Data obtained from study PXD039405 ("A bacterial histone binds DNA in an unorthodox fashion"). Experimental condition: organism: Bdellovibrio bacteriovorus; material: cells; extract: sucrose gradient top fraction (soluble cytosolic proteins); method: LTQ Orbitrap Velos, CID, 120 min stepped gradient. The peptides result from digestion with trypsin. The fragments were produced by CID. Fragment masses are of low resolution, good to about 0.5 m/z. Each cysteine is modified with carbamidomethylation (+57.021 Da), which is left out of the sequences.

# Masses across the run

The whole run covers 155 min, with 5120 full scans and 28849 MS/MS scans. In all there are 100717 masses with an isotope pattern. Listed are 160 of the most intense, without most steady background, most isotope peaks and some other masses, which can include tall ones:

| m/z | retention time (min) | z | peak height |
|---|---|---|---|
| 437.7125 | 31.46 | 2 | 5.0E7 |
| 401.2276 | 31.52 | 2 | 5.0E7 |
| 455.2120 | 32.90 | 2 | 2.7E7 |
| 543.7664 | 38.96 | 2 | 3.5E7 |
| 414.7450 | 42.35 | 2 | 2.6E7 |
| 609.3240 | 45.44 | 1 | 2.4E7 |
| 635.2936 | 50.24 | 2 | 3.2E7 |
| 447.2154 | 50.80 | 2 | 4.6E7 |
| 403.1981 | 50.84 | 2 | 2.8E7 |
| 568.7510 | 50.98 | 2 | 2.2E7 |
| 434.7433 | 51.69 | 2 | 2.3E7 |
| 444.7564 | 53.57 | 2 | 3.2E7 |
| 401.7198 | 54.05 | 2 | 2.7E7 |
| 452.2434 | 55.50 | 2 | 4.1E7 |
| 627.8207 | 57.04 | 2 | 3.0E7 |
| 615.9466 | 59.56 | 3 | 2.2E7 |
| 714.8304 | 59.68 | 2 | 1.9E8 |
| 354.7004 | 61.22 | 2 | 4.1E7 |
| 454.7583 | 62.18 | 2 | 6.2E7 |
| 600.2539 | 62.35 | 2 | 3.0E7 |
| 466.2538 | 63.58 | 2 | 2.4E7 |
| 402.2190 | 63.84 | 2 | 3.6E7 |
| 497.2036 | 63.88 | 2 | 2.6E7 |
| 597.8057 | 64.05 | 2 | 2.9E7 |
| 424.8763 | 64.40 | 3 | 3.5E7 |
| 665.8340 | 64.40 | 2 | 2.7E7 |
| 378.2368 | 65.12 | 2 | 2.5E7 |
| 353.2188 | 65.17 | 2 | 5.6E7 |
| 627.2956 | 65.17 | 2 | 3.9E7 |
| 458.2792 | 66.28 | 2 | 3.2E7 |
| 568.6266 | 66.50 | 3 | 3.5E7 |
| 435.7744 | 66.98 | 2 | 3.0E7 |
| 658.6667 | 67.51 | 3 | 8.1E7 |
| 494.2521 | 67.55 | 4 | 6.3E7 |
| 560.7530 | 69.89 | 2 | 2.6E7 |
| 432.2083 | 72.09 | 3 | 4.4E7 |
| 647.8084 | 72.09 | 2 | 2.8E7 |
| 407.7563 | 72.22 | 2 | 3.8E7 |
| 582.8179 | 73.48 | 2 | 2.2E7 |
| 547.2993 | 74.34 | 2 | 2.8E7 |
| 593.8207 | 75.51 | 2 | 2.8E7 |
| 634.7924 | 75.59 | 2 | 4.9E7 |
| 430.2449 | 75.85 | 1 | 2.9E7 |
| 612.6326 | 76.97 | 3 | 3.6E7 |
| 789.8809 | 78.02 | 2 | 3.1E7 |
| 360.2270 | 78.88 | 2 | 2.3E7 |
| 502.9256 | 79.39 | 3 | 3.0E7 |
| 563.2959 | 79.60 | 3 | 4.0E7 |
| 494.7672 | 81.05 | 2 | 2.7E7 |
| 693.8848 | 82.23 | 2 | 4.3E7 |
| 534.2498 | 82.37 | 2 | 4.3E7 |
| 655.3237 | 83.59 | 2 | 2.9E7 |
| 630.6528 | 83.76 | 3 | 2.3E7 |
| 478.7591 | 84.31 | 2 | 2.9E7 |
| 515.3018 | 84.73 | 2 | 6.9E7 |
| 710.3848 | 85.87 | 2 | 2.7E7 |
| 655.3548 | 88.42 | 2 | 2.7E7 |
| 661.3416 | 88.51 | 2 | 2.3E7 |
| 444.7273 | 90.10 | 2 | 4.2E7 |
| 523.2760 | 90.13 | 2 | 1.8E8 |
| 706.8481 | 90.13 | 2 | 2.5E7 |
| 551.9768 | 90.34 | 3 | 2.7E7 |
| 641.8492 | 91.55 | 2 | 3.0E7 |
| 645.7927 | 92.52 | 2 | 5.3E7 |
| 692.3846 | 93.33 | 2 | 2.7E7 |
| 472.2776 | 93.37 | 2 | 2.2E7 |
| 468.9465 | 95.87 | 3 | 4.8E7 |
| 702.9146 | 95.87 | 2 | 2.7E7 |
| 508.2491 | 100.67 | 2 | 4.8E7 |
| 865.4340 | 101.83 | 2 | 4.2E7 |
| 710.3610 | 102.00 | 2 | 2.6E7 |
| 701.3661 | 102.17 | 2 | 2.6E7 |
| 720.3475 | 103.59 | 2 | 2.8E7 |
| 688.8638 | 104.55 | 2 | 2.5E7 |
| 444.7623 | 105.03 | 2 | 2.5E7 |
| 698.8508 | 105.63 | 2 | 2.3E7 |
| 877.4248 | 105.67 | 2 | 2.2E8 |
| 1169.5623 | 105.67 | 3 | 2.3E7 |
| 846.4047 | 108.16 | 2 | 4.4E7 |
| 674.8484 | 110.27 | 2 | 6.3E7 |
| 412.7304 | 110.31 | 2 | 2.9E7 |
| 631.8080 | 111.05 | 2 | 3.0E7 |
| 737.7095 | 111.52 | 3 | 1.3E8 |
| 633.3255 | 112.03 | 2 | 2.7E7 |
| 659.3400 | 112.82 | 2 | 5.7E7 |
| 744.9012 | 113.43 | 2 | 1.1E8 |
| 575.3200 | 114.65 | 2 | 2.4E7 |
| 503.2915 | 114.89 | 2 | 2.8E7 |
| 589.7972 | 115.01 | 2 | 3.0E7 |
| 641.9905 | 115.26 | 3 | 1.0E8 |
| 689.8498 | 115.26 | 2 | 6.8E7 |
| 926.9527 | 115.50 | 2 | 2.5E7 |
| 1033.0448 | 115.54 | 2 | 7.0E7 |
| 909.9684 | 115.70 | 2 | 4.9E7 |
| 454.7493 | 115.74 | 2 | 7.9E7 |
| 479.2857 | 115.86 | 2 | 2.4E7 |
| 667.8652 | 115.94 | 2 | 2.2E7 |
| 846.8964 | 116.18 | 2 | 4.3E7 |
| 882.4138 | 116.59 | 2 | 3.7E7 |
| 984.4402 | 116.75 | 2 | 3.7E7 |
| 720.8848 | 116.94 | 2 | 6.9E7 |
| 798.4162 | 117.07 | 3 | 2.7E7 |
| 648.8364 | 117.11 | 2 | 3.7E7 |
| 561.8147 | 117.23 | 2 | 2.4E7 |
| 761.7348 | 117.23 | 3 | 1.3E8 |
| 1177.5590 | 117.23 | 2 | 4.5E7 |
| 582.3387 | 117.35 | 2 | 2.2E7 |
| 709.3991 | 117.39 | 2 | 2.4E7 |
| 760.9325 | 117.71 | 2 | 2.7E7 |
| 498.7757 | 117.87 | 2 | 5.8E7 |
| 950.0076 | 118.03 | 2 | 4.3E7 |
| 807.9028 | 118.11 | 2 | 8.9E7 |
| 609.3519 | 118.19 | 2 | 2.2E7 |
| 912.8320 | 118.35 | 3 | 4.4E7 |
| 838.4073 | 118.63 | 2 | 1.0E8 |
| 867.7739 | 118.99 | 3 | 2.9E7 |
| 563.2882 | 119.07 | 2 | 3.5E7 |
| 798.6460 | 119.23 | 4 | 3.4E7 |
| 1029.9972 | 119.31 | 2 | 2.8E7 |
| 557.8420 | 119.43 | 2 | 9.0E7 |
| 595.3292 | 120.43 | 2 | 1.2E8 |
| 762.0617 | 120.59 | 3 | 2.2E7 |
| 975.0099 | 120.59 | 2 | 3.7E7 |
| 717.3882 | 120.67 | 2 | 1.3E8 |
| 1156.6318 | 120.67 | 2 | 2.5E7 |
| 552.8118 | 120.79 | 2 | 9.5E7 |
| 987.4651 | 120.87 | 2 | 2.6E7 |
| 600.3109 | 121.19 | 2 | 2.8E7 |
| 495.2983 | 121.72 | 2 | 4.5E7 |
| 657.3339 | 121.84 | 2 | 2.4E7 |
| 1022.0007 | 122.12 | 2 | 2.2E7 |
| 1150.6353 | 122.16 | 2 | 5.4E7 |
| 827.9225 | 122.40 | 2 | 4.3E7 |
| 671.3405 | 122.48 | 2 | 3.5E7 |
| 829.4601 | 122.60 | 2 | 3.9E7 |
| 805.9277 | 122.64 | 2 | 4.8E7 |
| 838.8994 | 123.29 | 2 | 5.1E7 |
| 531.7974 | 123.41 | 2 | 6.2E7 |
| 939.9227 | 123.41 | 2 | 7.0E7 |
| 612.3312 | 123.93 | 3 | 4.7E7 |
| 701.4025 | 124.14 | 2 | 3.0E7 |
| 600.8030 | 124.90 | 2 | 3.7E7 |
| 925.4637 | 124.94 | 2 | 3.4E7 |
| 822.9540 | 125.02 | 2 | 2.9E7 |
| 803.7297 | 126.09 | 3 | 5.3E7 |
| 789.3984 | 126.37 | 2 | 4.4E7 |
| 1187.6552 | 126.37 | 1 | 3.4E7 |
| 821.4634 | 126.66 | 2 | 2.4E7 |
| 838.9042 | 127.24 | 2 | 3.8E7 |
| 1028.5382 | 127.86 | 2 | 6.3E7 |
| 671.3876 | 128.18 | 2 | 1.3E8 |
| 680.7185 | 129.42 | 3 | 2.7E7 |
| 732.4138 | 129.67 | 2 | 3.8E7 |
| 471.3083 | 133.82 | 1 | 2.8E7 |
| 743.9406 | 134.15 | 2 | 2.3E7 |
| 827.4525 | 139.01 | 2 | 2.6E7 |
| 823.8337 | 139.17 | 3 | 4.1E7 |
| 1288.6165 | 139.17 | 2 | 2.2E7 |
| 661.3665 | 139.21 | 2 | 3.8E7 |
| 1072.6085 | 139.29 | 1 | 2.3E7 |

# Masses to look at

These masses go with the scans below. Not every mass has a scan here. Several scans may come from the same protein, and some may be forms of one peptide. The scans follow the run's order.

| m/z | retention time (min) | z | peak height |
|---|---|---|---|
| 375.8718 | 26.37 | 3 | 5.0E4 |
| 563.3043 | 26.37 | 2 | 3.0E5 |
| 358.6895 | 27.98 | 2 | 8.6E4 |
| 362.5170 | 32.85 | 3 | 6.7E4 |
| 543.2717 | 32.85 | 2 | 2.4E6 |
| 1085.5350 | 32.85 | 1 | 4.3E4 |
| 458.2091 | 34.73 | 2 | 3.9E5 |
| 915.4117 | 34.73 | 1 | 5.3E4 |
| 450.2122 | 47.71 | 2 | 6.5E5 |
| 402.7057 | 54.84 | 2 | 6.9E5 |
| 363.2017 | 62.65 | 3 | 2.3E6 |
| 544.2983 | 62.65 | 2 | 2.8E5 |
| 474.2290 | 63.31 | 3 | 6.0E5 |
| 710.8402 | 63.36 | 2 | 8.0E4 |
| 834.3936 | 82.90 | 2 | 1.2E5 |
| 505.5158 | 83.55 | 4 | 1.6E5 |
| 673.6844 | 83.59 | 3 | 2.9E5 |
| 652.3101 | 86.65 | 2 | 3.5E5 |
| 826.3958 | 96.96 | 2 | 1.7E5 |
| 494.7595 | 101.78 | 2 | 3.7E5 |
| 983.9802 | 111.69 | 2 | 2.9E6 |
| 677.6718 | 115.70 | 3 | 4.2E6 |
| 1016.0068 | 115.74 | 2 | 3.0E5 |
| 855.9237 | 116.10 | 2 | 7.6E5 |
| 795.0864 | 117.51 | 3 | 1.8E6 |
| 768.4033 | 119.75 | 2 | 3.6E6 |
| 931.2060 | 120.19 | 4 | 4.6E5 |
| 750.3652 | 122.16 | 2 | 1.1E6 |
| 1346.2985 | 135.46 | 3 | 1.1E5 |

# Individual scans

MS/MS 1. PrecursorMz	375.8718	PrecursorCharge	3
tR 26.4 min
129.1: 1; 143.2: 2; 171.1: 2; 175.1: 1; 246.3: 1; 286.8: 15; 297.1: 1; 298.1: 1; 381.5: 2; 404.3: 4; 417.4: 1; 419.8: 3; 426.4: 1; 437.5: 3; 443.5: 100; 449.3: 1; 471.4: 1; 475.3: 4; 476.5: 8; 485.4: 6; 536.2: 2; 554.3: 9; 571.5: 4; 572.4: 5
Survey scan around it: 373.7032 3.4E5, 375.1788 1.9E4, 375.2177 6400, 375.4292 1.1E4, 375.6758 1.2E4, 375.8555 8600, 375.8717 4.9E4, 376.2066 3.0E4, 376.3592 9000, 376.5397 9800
Labelled peaks: 404.3 = y(4) | 475.3 = y(5) | 572.4 = y(6) | 286.8 = y(6) 2+ | 485.4 = y(10) 2+ | 554.3 = b(6) | 476.5 = y(10)-H2O 2+
First choice: GVRPGSPAEAGK
Reliability: very likely, 90%

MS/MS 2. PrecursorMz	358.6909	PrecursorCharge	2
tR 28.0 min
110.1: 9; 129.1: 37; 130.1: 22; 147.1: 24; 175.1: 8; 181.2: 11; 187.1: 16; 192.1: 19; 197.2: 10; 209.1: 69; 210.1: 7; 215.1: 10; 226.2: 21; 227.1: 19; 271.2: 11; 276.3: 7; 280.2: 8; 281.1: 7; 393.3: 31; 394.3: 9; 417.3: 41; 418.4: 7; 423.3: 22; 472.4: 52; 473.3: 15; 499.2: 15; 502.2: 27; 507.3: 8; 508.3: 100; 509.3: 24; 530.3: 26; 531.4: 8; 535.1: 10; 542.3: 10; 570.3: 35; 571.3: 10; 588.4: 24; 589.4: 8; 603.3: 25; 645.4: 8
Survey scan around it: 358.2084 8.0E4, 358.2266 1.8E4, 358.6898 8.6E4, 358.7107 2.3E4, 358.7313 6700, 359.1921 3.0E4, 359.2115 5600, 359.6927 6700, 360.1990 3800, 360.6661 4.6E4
Labelled peaks: -
First choice: unknown

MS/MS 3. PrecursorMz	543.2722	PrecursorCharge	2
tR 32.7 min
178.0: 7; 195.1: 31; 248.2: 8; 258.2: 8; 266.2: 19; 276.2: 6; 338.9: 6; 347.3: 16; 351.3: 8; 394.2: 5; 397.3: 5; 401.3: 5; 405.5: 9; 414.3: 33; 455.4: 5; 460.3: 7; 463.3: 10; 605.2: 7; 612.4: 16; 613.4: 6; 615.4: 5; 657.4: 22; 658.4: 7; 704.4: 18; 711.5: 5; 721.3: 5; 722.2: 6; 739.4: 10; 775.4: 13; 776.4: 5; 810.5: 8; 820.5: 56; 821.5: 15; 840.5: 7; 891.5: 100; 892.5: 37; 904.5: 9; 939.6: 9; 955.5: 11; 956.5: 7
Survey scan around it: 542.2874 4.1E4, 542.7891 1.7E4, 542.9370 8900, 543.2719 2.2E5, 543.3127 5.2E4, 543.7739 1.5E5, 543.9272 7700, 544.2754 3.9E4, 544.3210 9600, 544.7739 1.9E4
Labelled peaks: 276.2 = y(2) | 347.3 = y(3) | 657.4 = y(6) | 820.5 = y(7) | 891.5 = y(8) | 195.1 = b(2) | 266.2 = b(3) | 739.4 = b(7) | 810.5 = b(8) | 939.6 = b(9) | 258.2 = y(2)-H2O | 248.2 = b(3)-H2O | 721.3 = b(7)-H2O | 401.3 = a(4) | 612.4 = a(6) | 711.5 = a(7) | 658.4 = y(6) 13C | 821.5 = y(7) 13C | 892.5 = y(8) 13C
First choice: GHAYNPVAEK
Reliability: near certain, 99%

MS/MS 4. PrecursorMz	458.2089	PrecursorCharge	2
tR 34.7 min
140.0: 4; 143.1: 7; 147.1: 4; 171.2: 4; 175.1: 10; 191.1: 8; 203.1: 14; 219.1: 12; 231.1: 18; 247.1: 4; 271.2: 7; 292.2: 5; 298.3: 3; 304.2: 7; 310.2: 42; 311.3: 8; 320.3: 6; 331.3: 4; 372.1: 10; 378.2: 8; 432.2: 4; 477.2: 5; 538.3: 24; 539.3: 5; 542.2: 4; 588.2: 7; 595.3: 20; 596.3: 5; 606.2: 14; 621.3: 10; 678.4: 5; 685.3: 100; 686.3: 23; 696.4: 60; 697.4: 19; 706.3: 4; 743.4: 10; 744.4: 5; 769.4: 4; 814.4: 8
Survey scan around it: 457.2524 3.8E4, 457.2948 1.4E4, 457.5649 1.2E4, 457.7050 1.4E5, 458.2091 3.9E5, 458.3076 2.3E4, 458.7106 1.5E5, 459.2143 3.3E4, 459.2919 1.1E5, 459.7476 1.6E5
Labelled peaks: 147.1 = y(1) | 310.2 = y(2) | 538.3 = y(4) | 685.3 = y(5) | 814.4 = y(6) | 231.1 = b(2) | 378.2 = b(3) | 477.2 = b(4) | 606.2 = b(5) | 769.4 = b(6) | 292.2 = y(2)-H2O | 588.2 = b(5)-H2O | 203.1 = a(2) | 539.3 = y(4) 13C | 686.3 = y(5) 13C
First choice: TEM[Oxidation]VEYK
Reliability: near certain, 99%

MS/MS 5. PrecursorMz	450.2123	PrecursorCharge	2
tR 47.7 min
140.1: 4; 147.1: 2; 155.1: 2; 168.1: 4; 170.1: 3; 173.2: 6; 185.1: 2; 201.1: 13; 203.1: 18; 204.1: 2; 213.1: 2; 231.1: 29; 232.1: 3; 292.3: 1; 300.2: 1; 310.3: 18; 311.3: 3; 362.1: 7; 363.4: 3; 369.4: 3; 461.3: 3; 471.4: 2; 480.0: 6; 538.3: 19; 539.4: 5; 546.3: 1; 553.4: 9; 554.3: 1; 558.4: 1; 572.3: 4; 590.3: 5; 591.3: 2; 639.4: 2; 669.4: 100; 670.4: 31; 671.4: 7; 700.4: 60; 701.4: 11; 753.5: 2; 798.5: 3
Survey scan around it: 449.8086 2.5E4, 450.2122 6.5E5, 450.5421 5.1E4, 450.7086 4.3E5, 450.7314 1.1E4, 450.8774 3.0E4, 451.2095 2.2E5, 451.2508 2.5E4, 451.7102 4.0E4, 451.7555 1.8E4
Relative to scan 4, the neutral mass is about 15.99 Da lighter. Shared peaks include scan 4's b(2), y(1), y(2) and y(4). Shifted by that mass: scan 4's b(3) to 362.1, b(4) to 461.3, b(5) to 590.3, y(5) to 669.4, y(6) to 798.5.
Labelled peaks: 147.1 = y(1) | 310.3 = y(2) | 538.3 = y(4) | 669.4 = y(5) | 798.5 = y(6) | 231.1 = b(2) | 362.1 = b(3) | 461.3 = b(4) | 590.3 = b(5) | 213.1 = b(2)-H2O | 572.3 = b(5)-H2O | 203.1 = a(2) | 539.4 = y(4) 13C | 591.3 = b(5) 13C | 670.4 = y(5) 13C
First choice: TEMVEYK
Reliability: near certain, 99%

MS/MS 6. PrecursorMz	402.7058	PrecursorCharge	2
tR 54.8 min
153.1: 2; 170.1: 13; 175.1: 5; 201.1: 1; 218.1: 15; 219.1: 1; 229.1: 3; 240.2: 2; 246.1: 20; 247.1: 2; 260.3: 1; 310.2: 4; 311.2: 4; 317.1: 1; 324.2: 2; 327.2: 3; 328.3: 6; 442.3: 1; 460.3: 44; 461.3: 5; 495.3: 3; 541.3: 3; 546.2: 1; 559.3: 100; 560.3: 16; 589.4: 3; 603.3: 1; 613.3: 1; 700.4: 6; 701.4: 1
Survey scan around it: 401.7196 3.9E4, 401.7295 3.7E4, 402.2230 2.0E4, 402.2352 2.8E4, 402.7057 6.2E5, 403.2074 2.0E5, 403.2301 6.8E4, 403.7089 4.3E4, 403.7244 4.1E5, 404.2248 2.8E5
Labelled peaks: 175.1 = y(1) | 559.3 = y(5) | 328.3 = y(6)-H2O 2+ | 218.1 = a(2) | 246.1 = b(2) or y(2) | 560.3 = y(5) 13C
First choice: MNLEAAR
Reliability: likely, 65%
Not ruled out: NMVDGIR (long shot, 10%)

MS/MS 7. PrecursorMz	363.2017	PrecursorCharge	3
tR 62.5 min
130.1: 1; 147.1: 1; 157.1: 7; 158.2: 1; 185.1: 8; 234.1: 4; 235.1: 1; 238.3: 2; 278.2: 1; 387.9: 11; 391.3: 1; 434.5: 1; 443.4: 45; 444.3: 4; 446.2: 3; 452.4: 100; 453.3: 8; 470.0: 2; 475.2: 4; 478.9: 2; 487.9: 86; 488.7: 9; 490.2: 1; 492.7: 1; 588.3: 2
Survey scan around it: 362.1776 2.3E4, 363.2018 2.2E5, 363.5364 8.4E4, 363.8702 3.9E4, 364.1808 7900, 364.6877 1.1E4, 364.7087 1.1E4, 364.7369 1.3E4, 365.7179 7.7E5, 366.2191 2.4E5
Labelled peaks: 475.2 = y(3) | 387.9 = y(6) 2+ | 452.4 = y(7) 2+ | 487.9 = y(8) 2+ | 185.1 = b(2) | 443.4 = y(7)-H2O 2+
First choice: LAESVLHYR
Reliability: near certain, 99%

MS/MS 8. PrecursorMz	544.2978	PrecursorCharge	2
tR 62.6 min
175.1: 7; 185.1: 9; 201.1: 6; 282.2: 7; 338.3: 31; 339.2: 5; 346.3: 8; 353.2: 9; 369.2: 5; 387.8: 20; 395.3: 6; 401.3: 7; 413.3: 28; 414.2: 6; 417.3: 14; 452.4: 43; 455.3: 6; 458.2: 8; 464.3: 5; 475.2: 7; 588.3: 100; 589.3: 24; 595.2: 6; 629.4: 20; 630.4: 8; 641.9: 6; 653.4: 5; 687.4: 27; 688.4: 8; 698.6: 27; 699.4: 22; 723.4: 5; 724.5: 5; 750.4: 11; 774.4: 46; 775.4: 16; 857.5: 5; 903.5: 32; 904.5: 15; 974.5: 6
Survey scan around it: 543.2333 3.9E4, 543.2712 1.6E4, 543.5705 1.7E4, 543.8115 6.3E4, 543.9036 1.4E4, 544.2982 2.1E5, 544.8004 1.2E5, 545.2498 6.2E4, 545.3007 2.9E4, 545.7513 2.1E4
The same neutral mass as scan 7, in a different charge state and at about the same time. The peaks in common include scan 7's b(2), y(3), y(6) 2+ and y(7) 2+.
Labelled peaks: 175.1 = y(1) | 338.3 = y(2) | 475.2 = y(3) | 588.3 = y(4) | 687.4 = y(5) | 774.4 = y(6) | 387.8 = y(6) 2+ | 903.5 = y(7) | 452.4 = y(7) 2+ | 974.5 = y(8) | 185.1 = b(2) | 401.3 = b(4) | 750.4 = b(7) | 458.2 = y(3)-NH3 | 589.3 = y(4) 13C | 688.4 = y(5) 13C | 775.4 = y(6) 13C | 904.5 = y(7) 13C
First choice: LAESVLHYR
Reliability: near certain, 99%

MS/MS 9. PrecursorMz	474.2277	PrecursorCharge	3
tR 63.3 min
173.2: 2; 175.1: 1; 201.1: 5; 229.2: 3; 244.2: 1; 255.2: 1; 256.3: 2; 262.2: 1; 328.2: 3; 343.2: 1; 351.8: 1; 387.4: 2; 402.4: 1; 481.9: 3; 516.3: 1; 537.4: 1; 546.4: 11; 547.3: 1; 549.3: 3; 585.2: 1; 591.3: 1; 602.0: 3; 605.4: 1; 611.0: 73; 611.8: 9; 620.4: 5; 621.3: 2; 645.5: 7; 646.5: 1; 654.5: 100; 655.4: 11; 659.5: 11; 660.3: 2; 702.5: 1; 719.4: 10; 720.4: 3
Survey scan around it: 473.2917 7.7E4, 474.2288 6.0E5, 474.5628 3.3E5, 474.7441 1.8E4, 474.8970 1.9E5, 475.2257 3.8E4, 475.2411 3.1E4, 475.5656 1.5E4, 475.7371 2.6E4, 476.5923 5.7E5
Labelled peaks: 481.9 = y(7) 2+ | 611.0 = y(9) 2+ | 654.5 = y(10) 2+ | 201.1 = b(2) | 719.4 = b(6) | 602.0 = y(9)-H2O 2+ | 645.5 = y(10)-H2O 2+ | 546.4 = y(4) or y(8) 2+ | 720.4 = b(6) 13C
First choice: ISEEMEREIER
Reliability: near certain, 98%

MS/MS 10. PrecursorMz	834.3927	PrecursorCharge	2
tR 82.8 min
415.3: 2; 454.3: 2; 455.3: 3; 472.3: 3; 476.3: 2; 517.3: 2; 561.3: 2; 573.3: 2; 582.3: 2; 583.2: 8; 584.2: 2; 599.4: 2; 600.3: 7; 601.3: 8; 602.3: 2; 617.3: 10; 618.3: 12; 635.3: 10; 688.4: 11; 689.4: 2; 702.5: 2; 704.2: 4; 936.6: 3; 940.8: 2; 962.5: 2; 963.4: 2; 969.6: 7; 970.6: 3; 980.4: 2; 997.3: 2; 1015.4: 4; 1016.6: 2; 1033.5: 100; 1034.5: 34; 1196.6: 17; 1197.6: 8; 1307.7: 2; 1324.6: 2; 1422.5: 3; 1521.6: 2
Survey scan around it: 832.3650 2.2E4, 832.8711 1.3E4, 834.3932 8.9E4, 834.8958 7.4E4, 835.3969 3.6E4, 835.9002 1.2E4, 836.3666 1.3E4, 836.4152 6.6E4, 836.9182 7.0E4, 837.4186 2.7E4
Labelled peaks: 476.3 = y(4) | 688.4 = y(6) | 936.6 = y(8) | 1033.5 = y(9) | 517.3 = y(9) 2+ | 1196.6 = y(10) | 1324.6 = y(11) | 472.3 = b(5) | 635.3 = b(6) | 980.4 = b(9) | 1422.5 = b(13) | 1521.6 = b(14) | 573.3 = y(5)-H2O | 1015.4 = y(9)-H2O | 1307.7 = y(11)-NH3 | 454.3 = b(5)-H2O | 455.3 = b(5)-NH3 | 617.3 = b(6)-H2O | 618.3 = b(6)-NH3 | 962.5 = b(9)-H2O | 689.4 = y(6) 13C | 1034.5 = y(9) 13C | 1197.6 = y(10) 13C
First choice: GTANQYPM[Oxidation]TPDMVVK
Reliability: near certain, 99%

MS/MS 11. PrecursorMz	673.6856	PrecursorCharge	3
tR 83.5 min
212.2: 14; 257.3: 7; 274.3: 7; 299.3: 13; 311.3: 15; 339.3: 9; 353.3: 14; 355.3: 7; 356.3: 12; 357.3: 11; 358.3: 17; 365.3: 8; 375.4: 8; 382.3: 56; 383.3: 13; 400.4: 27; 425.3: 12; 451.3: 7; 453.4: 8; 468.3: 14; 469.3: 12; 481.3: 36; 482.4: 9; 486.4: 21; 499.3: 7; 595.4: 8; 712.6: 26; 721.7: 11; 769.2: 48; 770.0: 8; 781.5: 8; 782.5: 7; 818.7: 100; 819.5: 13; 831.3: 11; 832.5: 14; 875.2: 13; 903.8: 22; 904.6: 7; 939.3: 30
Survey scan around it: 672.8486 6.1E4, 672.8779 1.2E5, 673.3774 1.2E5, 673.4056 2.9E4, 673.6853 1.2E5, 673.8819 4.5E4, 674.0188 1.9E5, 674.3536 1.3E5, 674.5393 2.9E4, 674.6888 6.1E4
Labelled peaks: 712.6 = y(13) 2+ | 769.2 = y(14) 2+ | 818.7 = y(15) 2+ | 875.2 = y(16) 2+ | 903.8 = y(17) 2+ | 939.3 = y(18) 2+ | 595.4 = b(13) 2+
First choice: AAAGIVISASHNPFHDNGIK
Reliability: very likely, 90%

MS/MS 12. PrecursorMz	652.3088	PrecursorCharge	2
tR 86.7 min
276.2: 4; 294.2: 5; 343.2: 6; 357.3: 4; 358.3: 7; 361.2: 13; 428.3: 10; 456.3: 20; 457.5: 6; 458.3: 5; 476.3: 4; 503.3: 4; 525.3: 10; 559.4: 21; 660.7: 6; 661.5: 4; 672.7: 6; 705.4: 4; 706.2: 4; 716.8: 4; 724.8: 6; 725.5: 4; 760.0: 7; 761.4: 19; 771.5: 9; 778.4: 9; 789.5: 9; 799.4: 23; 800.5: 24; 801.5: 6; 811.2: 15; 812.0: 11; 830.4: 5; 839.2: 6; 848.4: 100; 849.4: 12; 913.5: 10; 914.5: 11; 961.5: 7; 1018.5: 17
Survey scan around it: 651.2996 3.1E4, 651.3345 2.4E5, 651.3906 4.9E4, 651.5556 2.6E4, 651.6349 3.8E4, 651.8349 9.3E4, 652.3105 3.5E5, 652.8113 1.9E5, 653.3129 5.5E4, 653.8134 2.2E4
Labelled peaks: 361.2 = y(3) | 476.3 = y(4) | 761.4 = y(7) | 848.4 = y(8) | 961.5 = y(9) | 1018.5 = y(10) | 559.4 = y(11) 2+ | 456.3 = b(5) | 771.5 = b(8) | 830.4 = y(8)-H2O | 525.3 = b(6)-H2O | 428.3 = a(5) | 800.5 = a(9) | 849.4 = y(8) 13C
First choice: ADVGISLDGDADR
Reliability: near certain, 99%

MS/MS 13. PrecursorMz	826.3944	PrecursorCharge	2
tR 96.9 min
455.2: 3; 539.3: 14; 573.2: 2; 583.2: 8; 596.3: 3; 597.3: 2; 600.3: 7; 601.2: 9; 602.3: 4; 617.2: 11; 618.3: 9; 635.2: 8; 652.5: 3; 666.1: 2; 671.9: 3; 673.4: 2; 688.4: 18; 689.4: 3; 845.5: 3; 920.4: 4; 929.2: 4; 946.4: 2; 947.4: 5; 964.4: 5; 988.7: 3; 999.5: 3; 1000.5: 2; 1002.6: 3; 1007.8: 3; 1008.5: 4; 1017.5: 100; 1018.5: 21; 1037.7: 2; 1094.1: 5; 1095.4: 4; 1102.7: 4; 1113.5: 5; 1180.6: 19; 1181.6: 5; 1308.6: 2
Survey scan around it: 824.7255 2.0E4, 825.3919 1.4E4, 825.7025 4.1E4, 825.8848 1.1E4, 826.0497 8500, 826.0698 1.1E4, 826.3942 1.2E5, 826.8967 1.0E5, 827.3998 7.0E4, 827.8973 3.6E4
Compared with scan 10, this peptide measures about 16.00 Da lighter. Shared peaks include that scan's b(6) and y(6). Shifted by that mass: that scan's b(9) to 964.4, y(8) to 920.4, y(9) to 1017.5, y(10) to 1180.6, y(11) to 1308.6.
Labelled peaks: 688.4 = y(6) | 920.4 = y(8) | 1017.5 = y(9) | 1180.6 = y(10) | 1308.6 = y(11) | 635.2 = b(6) | 964.4 = b(9) | 573.2 = y(5)-H2O | 999.5 = y(9)-H2O | 455.2 = b(5)-NH3 | 617.2 = b(6)-H2O | 845.5 = b(8)-H2O | 946.4 = b(9)-H2O | 947.4 = b(9)-NH3 | 689.4 = y(6) 13C | 1018.5 = y(9) 13C | 1181.6 = y(10) 13C
First choice: GTANQYPMTPDMVVK
Reliability: very likely, 90%

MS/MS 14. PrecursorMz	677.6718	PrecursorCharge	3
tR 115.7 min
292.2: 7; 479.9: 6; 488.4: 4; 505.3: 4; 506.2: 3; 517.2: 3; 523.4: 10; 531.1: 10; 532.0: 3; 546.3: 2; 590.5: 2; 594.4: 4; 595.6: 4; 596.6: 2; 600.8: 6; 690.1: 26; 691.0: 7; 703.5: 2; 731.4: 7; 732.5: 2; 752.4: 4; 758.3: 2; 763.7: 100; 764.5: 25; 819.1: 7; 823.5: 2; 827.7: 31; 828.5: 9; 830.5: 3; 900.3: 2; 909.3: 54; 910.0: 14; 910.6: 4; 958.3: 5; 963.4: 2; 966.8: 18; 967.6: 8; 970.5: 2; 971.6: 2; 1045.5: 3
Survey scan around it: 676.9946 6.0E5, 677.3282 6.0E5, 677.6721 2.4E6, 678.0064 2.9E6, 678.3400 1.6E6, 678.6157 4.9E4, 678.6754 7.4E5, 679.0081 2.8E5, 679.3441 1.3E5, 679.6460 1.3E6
Labelled peaks: 594.4 = y(5) | 731.4 = y(6) | 830.5 = y(7) | 479.9 = y(9) 2+ | 1045.5 = y(10) | 690.1 = y(13) 2+ | 763.7 = y(14) 2+ | 827.7 = y(15) 2+ | 909.3 = y(16) 2+ | 966.8 = y(17) 2+ | 752.4 = b(6) | 823.5 = b(7) | 505.3 = y(4)-H2O | 523.4 = y(4) or y(10) 2+ | 732.5 = y(6) 13C
First choice: VDYQFVAYSGAVHAFTQK
Reliability: near certain, 99%

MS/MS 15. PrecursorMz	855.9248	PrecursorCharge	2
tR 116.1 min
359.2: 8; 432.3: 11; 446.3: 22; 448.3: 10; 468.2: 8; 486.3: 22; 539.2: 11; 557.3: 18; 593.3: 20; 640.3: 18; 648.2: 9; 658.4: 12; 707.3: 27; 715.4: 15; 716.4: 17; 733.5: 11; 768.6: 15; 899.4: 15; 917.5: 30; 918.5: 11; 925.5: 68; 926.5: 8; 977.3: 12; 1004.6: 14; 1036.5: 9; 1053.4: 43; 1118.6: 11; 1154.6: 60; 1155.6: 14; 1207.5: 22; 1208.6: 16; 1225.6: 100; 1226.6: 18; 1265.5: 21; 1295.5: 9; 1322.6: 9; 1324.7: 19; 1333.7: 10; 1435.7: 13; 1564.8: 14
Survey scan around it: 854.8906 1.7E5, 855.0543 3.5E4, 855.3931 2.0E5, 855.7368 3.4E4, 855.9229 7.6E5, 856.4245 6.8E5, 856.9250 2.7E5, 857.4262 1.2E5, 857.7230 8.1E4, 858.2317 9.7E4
Labelled peaks: 446.3 = y(4) | 593.3 = y(5) | 707.3 = y(6) | 925.5 = y(8) | 1053.4 = y(9) | 1154.6 = y(10) | 1225.6 = y(11) | 1324.7 = y(12) | 486.3 = b(5) | 557.3 = b(6) | 658.4 = b(7) | 917.5 = b(9) | 1004.6 = b(10) | 1118.6 = b(11) | 1265.5 = b(12) | 1322.6 = b(13) | 1435.7 = b(14) | 1564.8 = b(15) | 1036.5 = y(9)-NH3 | 1207.5 = y(11)-H2O | 468.2 = b(5)-H2O | 539.2 = b(6)-H2O | 640.3 = b(7)-H2O | 899.4 = b(9)-H2O | 359.2 = a(4) | 918.5 = b(9) 13C | 926.5 = y(8) 13C | 1155.6 = y(10) 13C | 1226.6 = y(11) 13C
First choice: GDTLVATQMSNFGLEK
Reliability: near certain, 99%

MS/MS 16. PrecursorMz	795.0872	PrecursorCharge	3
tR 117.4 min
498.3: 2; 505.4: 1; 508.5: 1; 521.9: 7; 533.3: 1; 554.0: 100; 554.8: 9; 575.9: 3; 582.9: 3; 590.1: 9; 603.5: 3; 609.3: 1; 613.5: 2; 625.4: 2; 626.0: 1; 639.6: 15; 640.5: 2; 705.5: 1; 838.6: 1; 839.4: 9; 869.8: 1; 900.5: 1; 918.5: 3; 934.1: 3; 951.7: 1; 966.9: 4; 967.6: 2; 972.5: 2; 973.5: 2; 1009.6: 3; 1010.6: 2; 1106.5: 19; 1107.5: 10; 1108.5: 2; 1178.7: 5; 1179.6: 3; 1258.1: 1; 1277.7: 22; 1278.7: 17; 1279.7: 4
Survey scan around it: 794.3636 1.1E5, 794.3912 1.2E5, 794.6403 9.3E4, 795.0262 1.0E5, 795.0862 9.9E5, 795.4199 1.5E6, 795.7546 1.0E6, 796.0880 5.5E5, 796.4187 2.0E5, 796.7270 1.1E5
Labelled peaks: 1009.6 = y(9) | 1106.5 = y(10) | 554.0 = y(10) 2+ | 603.5 = y(11) 2+ | 918.5 = b(9) | 1178.7 = b(11) | 590.1 = b(11) 2+ | 1277.7 = b(12) | 639.6 = b(12) 2+ | 839.4 = y(15)-NH3 2+ | 1010.6 = y(9) 13C | 1107.5 = y(10) 13C | 1179.6 = b(11) 13C | 1278.7 = b(12) 13C
First choice: VLVLHGAIDPYVPPAEVDGFM[Oxidation]K
Reliability: very likely, 90%

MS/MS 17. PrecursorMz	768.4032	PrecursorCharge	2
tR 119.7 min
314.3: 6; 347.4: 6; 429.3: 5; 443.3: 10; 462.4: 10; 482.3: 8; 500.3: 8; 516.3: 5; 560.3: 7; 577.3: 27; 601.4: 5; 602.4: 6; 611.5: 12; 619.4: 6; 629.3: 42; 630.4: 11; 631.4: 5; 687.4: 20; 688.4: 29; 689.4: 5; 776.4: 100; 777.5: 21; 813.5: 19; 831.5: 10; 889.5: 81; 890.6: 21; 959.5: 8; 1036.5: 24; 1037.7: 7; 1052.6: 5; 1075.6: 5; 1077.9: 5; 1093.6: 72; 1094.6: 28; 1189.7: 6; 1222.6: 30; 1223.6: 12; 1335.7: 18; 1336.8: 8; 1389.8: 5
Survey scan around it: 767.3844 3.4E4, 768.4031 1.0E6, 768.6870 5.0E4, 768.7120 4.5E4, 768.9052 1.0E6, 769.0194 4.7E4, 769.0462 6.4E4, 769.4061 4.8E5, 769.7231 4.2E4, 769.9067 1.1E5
Labelled peaks: 347.4 = y(3) | 462.4 = y(4) | 577.3 = y(5) | 776.4 = y(7) | 889.5 = y(8) | 1036.5 = y(9) | 1093.6 = y(10) | 1222.6 = y(11) | 1335.7 = y(12) | 314.3 = b(3) | 443.3 = b(4) | 500.3 = b(5) | 831.5 = b(8) | 959.5 = b(9) | 1189.7 = b(11) | 1389.8 = b(13) | 560.3 = y(5)-NH3 | 687.4 = y(6)-H2O | 688.4 = y(6)-NH3 | 1075.6 = y(10)-H2O | 482.3 = b(5)-H2O | 629.3 = b(6)-H2O | 813.5 = b(8)-H2O | 619.4 = a(6) | 630.4 = b(6)-H2O 13C | 689.4 = y(6)-NH3 13C | 777.5 = y(7) 13C | 890.6 = y(8) 13C | 1037.7 = y(9) 13C | 1094.6 = y(10) 13C | 1223.6 = y(11) 13C | 1336.8 = y(12) 13C
First choice: TVLEGFLAQDDSLK
Reliability: near certain, 99%

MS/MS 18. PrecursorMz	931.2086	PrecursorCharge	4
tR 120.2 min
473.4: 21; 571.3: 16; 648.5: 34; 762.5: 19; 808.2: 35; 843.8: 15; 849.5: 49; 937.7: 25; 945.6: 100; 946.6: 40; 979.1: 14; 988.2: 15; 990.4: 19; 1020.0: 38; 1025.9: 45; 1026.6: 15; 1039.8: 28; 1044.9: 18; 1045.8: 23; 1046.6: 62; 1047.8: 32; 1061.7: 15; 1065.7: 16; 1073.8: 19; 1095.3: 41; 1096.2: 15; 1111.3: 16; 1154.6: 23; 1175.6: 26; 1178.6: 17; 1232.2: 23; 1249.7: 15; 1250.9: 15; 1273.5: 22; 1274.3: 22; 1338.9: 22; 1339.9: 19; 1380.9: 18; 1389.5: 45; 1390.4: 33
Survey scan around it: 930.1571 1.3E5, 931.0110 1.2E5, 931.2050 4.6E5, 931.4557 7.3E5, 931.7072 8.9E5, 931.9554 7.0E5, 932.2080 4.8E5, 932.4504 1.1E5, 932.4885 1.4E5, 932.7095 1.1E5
Labelled peaks: -
First choice: no peptide assigned

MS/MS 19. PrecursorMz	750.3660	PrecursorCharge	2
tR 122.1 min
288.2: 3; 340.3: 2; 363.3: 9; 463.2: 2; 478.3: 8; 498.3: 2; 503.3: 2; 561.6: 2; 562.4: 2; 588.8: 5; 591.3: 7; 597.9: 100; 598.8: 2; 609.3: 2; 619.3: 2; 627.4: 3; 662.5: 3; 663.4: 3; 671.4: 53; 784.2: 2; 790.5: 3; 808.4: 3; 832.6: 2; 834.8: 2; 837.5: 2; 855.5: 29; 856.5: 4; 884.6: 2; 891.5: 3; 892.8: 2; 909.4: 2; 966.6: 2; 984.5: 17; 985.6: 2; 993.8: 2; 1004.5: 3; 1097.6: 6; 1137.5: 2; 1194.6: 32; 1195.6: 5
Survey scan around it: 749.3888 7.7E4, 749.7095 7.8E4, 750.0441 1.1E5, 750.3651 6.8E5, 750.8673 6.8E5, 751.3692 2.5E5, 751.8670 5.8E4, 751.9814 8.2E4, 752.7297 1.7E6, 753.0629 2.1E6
Labelled peaks: 363.3 = y(3) | 478.3 = y(4) | 591.3 = y(5) | 855.5 = y(7) | 984.5 = y(8) | 1097.6 = y(9) | 1194.6 = y(10) | 597.9 = y(10) 2+ | 671.4 = y(11) 2+ | 808.4 = b(7) | 909.4 = b(8) | 1137.5 = b(10) | 837.5 = y(7)-H2O | 588.8 = y(10)-H2O 2+ | 662.5 = y(11)-H2O 2+ | 498.3 = b(5)-H2O | 627.4 = b(6)-H2O | 790.5 = b(7)-H2O | 891.5 = b(8)-H2O | 1004.5 = b(9)-H2O | 856.5 = y(7) 13C | 985.6 = y(8) 13C | 1195.6 = y(10) 13C
First choice: GTFPLEYTLDGMR
Reliability: near certain, 99%

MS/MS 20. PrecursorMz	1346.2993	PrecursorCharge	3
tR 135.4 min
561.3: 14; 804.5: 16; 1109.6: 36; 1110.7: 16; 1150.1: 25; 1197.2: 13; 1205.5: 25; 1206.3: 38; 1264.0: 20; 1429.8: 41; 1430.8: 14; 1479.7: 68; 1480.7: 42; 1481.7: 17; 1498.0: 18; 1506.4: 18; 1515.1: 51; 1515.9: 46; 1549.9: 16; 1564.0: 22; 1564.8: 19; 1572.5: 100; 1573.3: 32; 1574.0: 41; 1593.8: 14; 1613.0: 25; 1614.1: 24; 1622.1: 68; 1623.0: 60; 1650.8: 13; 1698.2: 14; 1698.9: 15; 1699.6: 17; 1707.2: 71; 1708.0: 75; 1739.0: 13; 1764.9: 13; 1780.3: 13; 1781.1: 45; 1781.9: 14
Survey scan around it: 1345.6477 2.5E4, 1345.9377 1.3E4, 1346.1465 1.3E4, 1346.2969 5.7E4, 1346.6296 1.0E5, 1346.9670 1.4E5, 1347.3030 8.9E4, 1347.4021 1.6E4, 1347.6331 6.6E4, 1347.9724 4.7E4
Labelled peaks: -
First choice: no reliable match

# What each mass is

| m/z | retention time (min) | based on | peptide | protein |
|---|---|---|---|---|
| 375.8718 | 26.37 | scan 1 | GVRPGSPAEAGK | Dienelactone hydrolase family protein (Q6MP81) |
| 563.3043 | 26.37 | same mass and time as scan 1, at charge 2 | GVRPGSPAEAGK | Dienelactone hydrolase family protein (Q6MP81) |
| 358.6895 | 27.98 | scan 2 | unlabelled | - |
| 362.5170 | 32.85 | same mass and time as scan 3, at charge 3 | GHAYNPVAEK | Dienelactone hydrolase family protein (Q6MP81) |
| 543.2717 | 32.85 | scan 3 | GHAYNPVAEK | Dienelactone hydrolase family protein (Q6MP81) |
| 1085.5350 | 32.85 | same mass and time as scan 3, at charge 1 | GHAYNPVAEK | Dienelactone hydrolase family protein (Q6MP81) |
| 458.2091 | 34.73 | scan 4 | TEM[Oxidation]VEYK | Dienelactone hydrolase family protein (Q6MP81) |
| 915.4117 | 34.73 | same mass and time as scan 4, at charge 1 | TEM[Oxidation]VEYK | Dienelactone hydrolase family protein (Q6MP81) |
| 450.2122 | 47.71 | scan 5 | TEMVEYK | Dienelactone hydrolase family protein (Q6MP81) |
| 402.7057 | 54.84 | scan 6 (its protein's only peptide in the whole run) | MNLEAAR (uncertain) | YARHG domain-containing protein (Q6MKC2), if the peptide is right (rests on one peptide) |
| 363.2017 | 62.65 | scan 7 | LAESVLHYR | glmM |
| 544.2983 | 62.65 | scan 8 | LAESVLHYR | glmM |
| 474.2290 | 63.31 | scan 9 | ISEEMEREIER | glmM |
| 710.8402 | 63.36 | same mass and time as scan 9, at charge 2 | ISEEMEREIER | glmM |
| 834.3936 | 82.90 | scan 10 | GTANQYPM[Oxidation]TPDMVVK | glmM |
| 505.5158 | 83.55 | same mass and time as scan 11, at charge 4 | AAAGIVISASHNPFHDNGIK | glmM |
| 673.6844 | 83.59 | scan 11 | AAAGIVISASHNPFHDNGIK | glmM |
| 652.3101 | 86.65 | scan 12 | ADVGISLDGDADR | glmM |
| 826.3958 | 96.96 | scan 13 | GTANQYPMTPDMVVK | glmM |
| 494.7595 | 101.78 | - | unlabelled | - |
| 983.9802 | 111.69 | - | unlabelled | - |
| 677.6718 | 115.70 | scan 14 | VDYQFVAYSGAVHAFTQK | Dienelactone hydrolase family protein (Q6MP81) |
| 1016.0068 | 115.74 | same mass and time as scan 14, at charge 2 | VDYQFVAYSGAVHAFTQK | Dienelactone hydrolase family protein (Q6MP81) |
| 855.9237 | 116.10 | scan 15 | GDTLVATQMSNFGLEK | glmM |
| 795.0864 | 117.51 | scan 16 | VLVLHGAIDPYVPPAEVDGFM[Oxidation]K | Dienelactone hydrolase family protein (Q6MP81) |
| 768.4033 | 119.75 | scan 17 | TVLEGFLAQDDSLK | Dienelactone hydrolase family protein (Q6MP81) |
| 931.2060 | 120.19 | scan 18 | unlabelled | - |
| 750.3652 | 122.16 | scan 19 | GTFPLEYTLDGMR | glmM |
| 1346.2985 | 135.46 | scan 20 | unlabelled | - |

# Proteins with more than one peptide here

- Scans 1, 3, 4, 5, 14, 16 and 17: 6 peptides of Dienelactone hydrolase family protein (Bd0982, Q6MP81). These scans cover residues 24-30, 34-47, 89-100, 181-202, 209-226 and 235-244 of its 262 residues.
- Scans 7, 8, 9, 10, 11, 12, 13, 15 and 19: 7 peptides of Phosphoglucosamine mutase (glmM, Q6MLS4). These scans cover residues 15-29, 100-119, 128-138, 174-186, 235-256 and 288-303 of its 457 residues.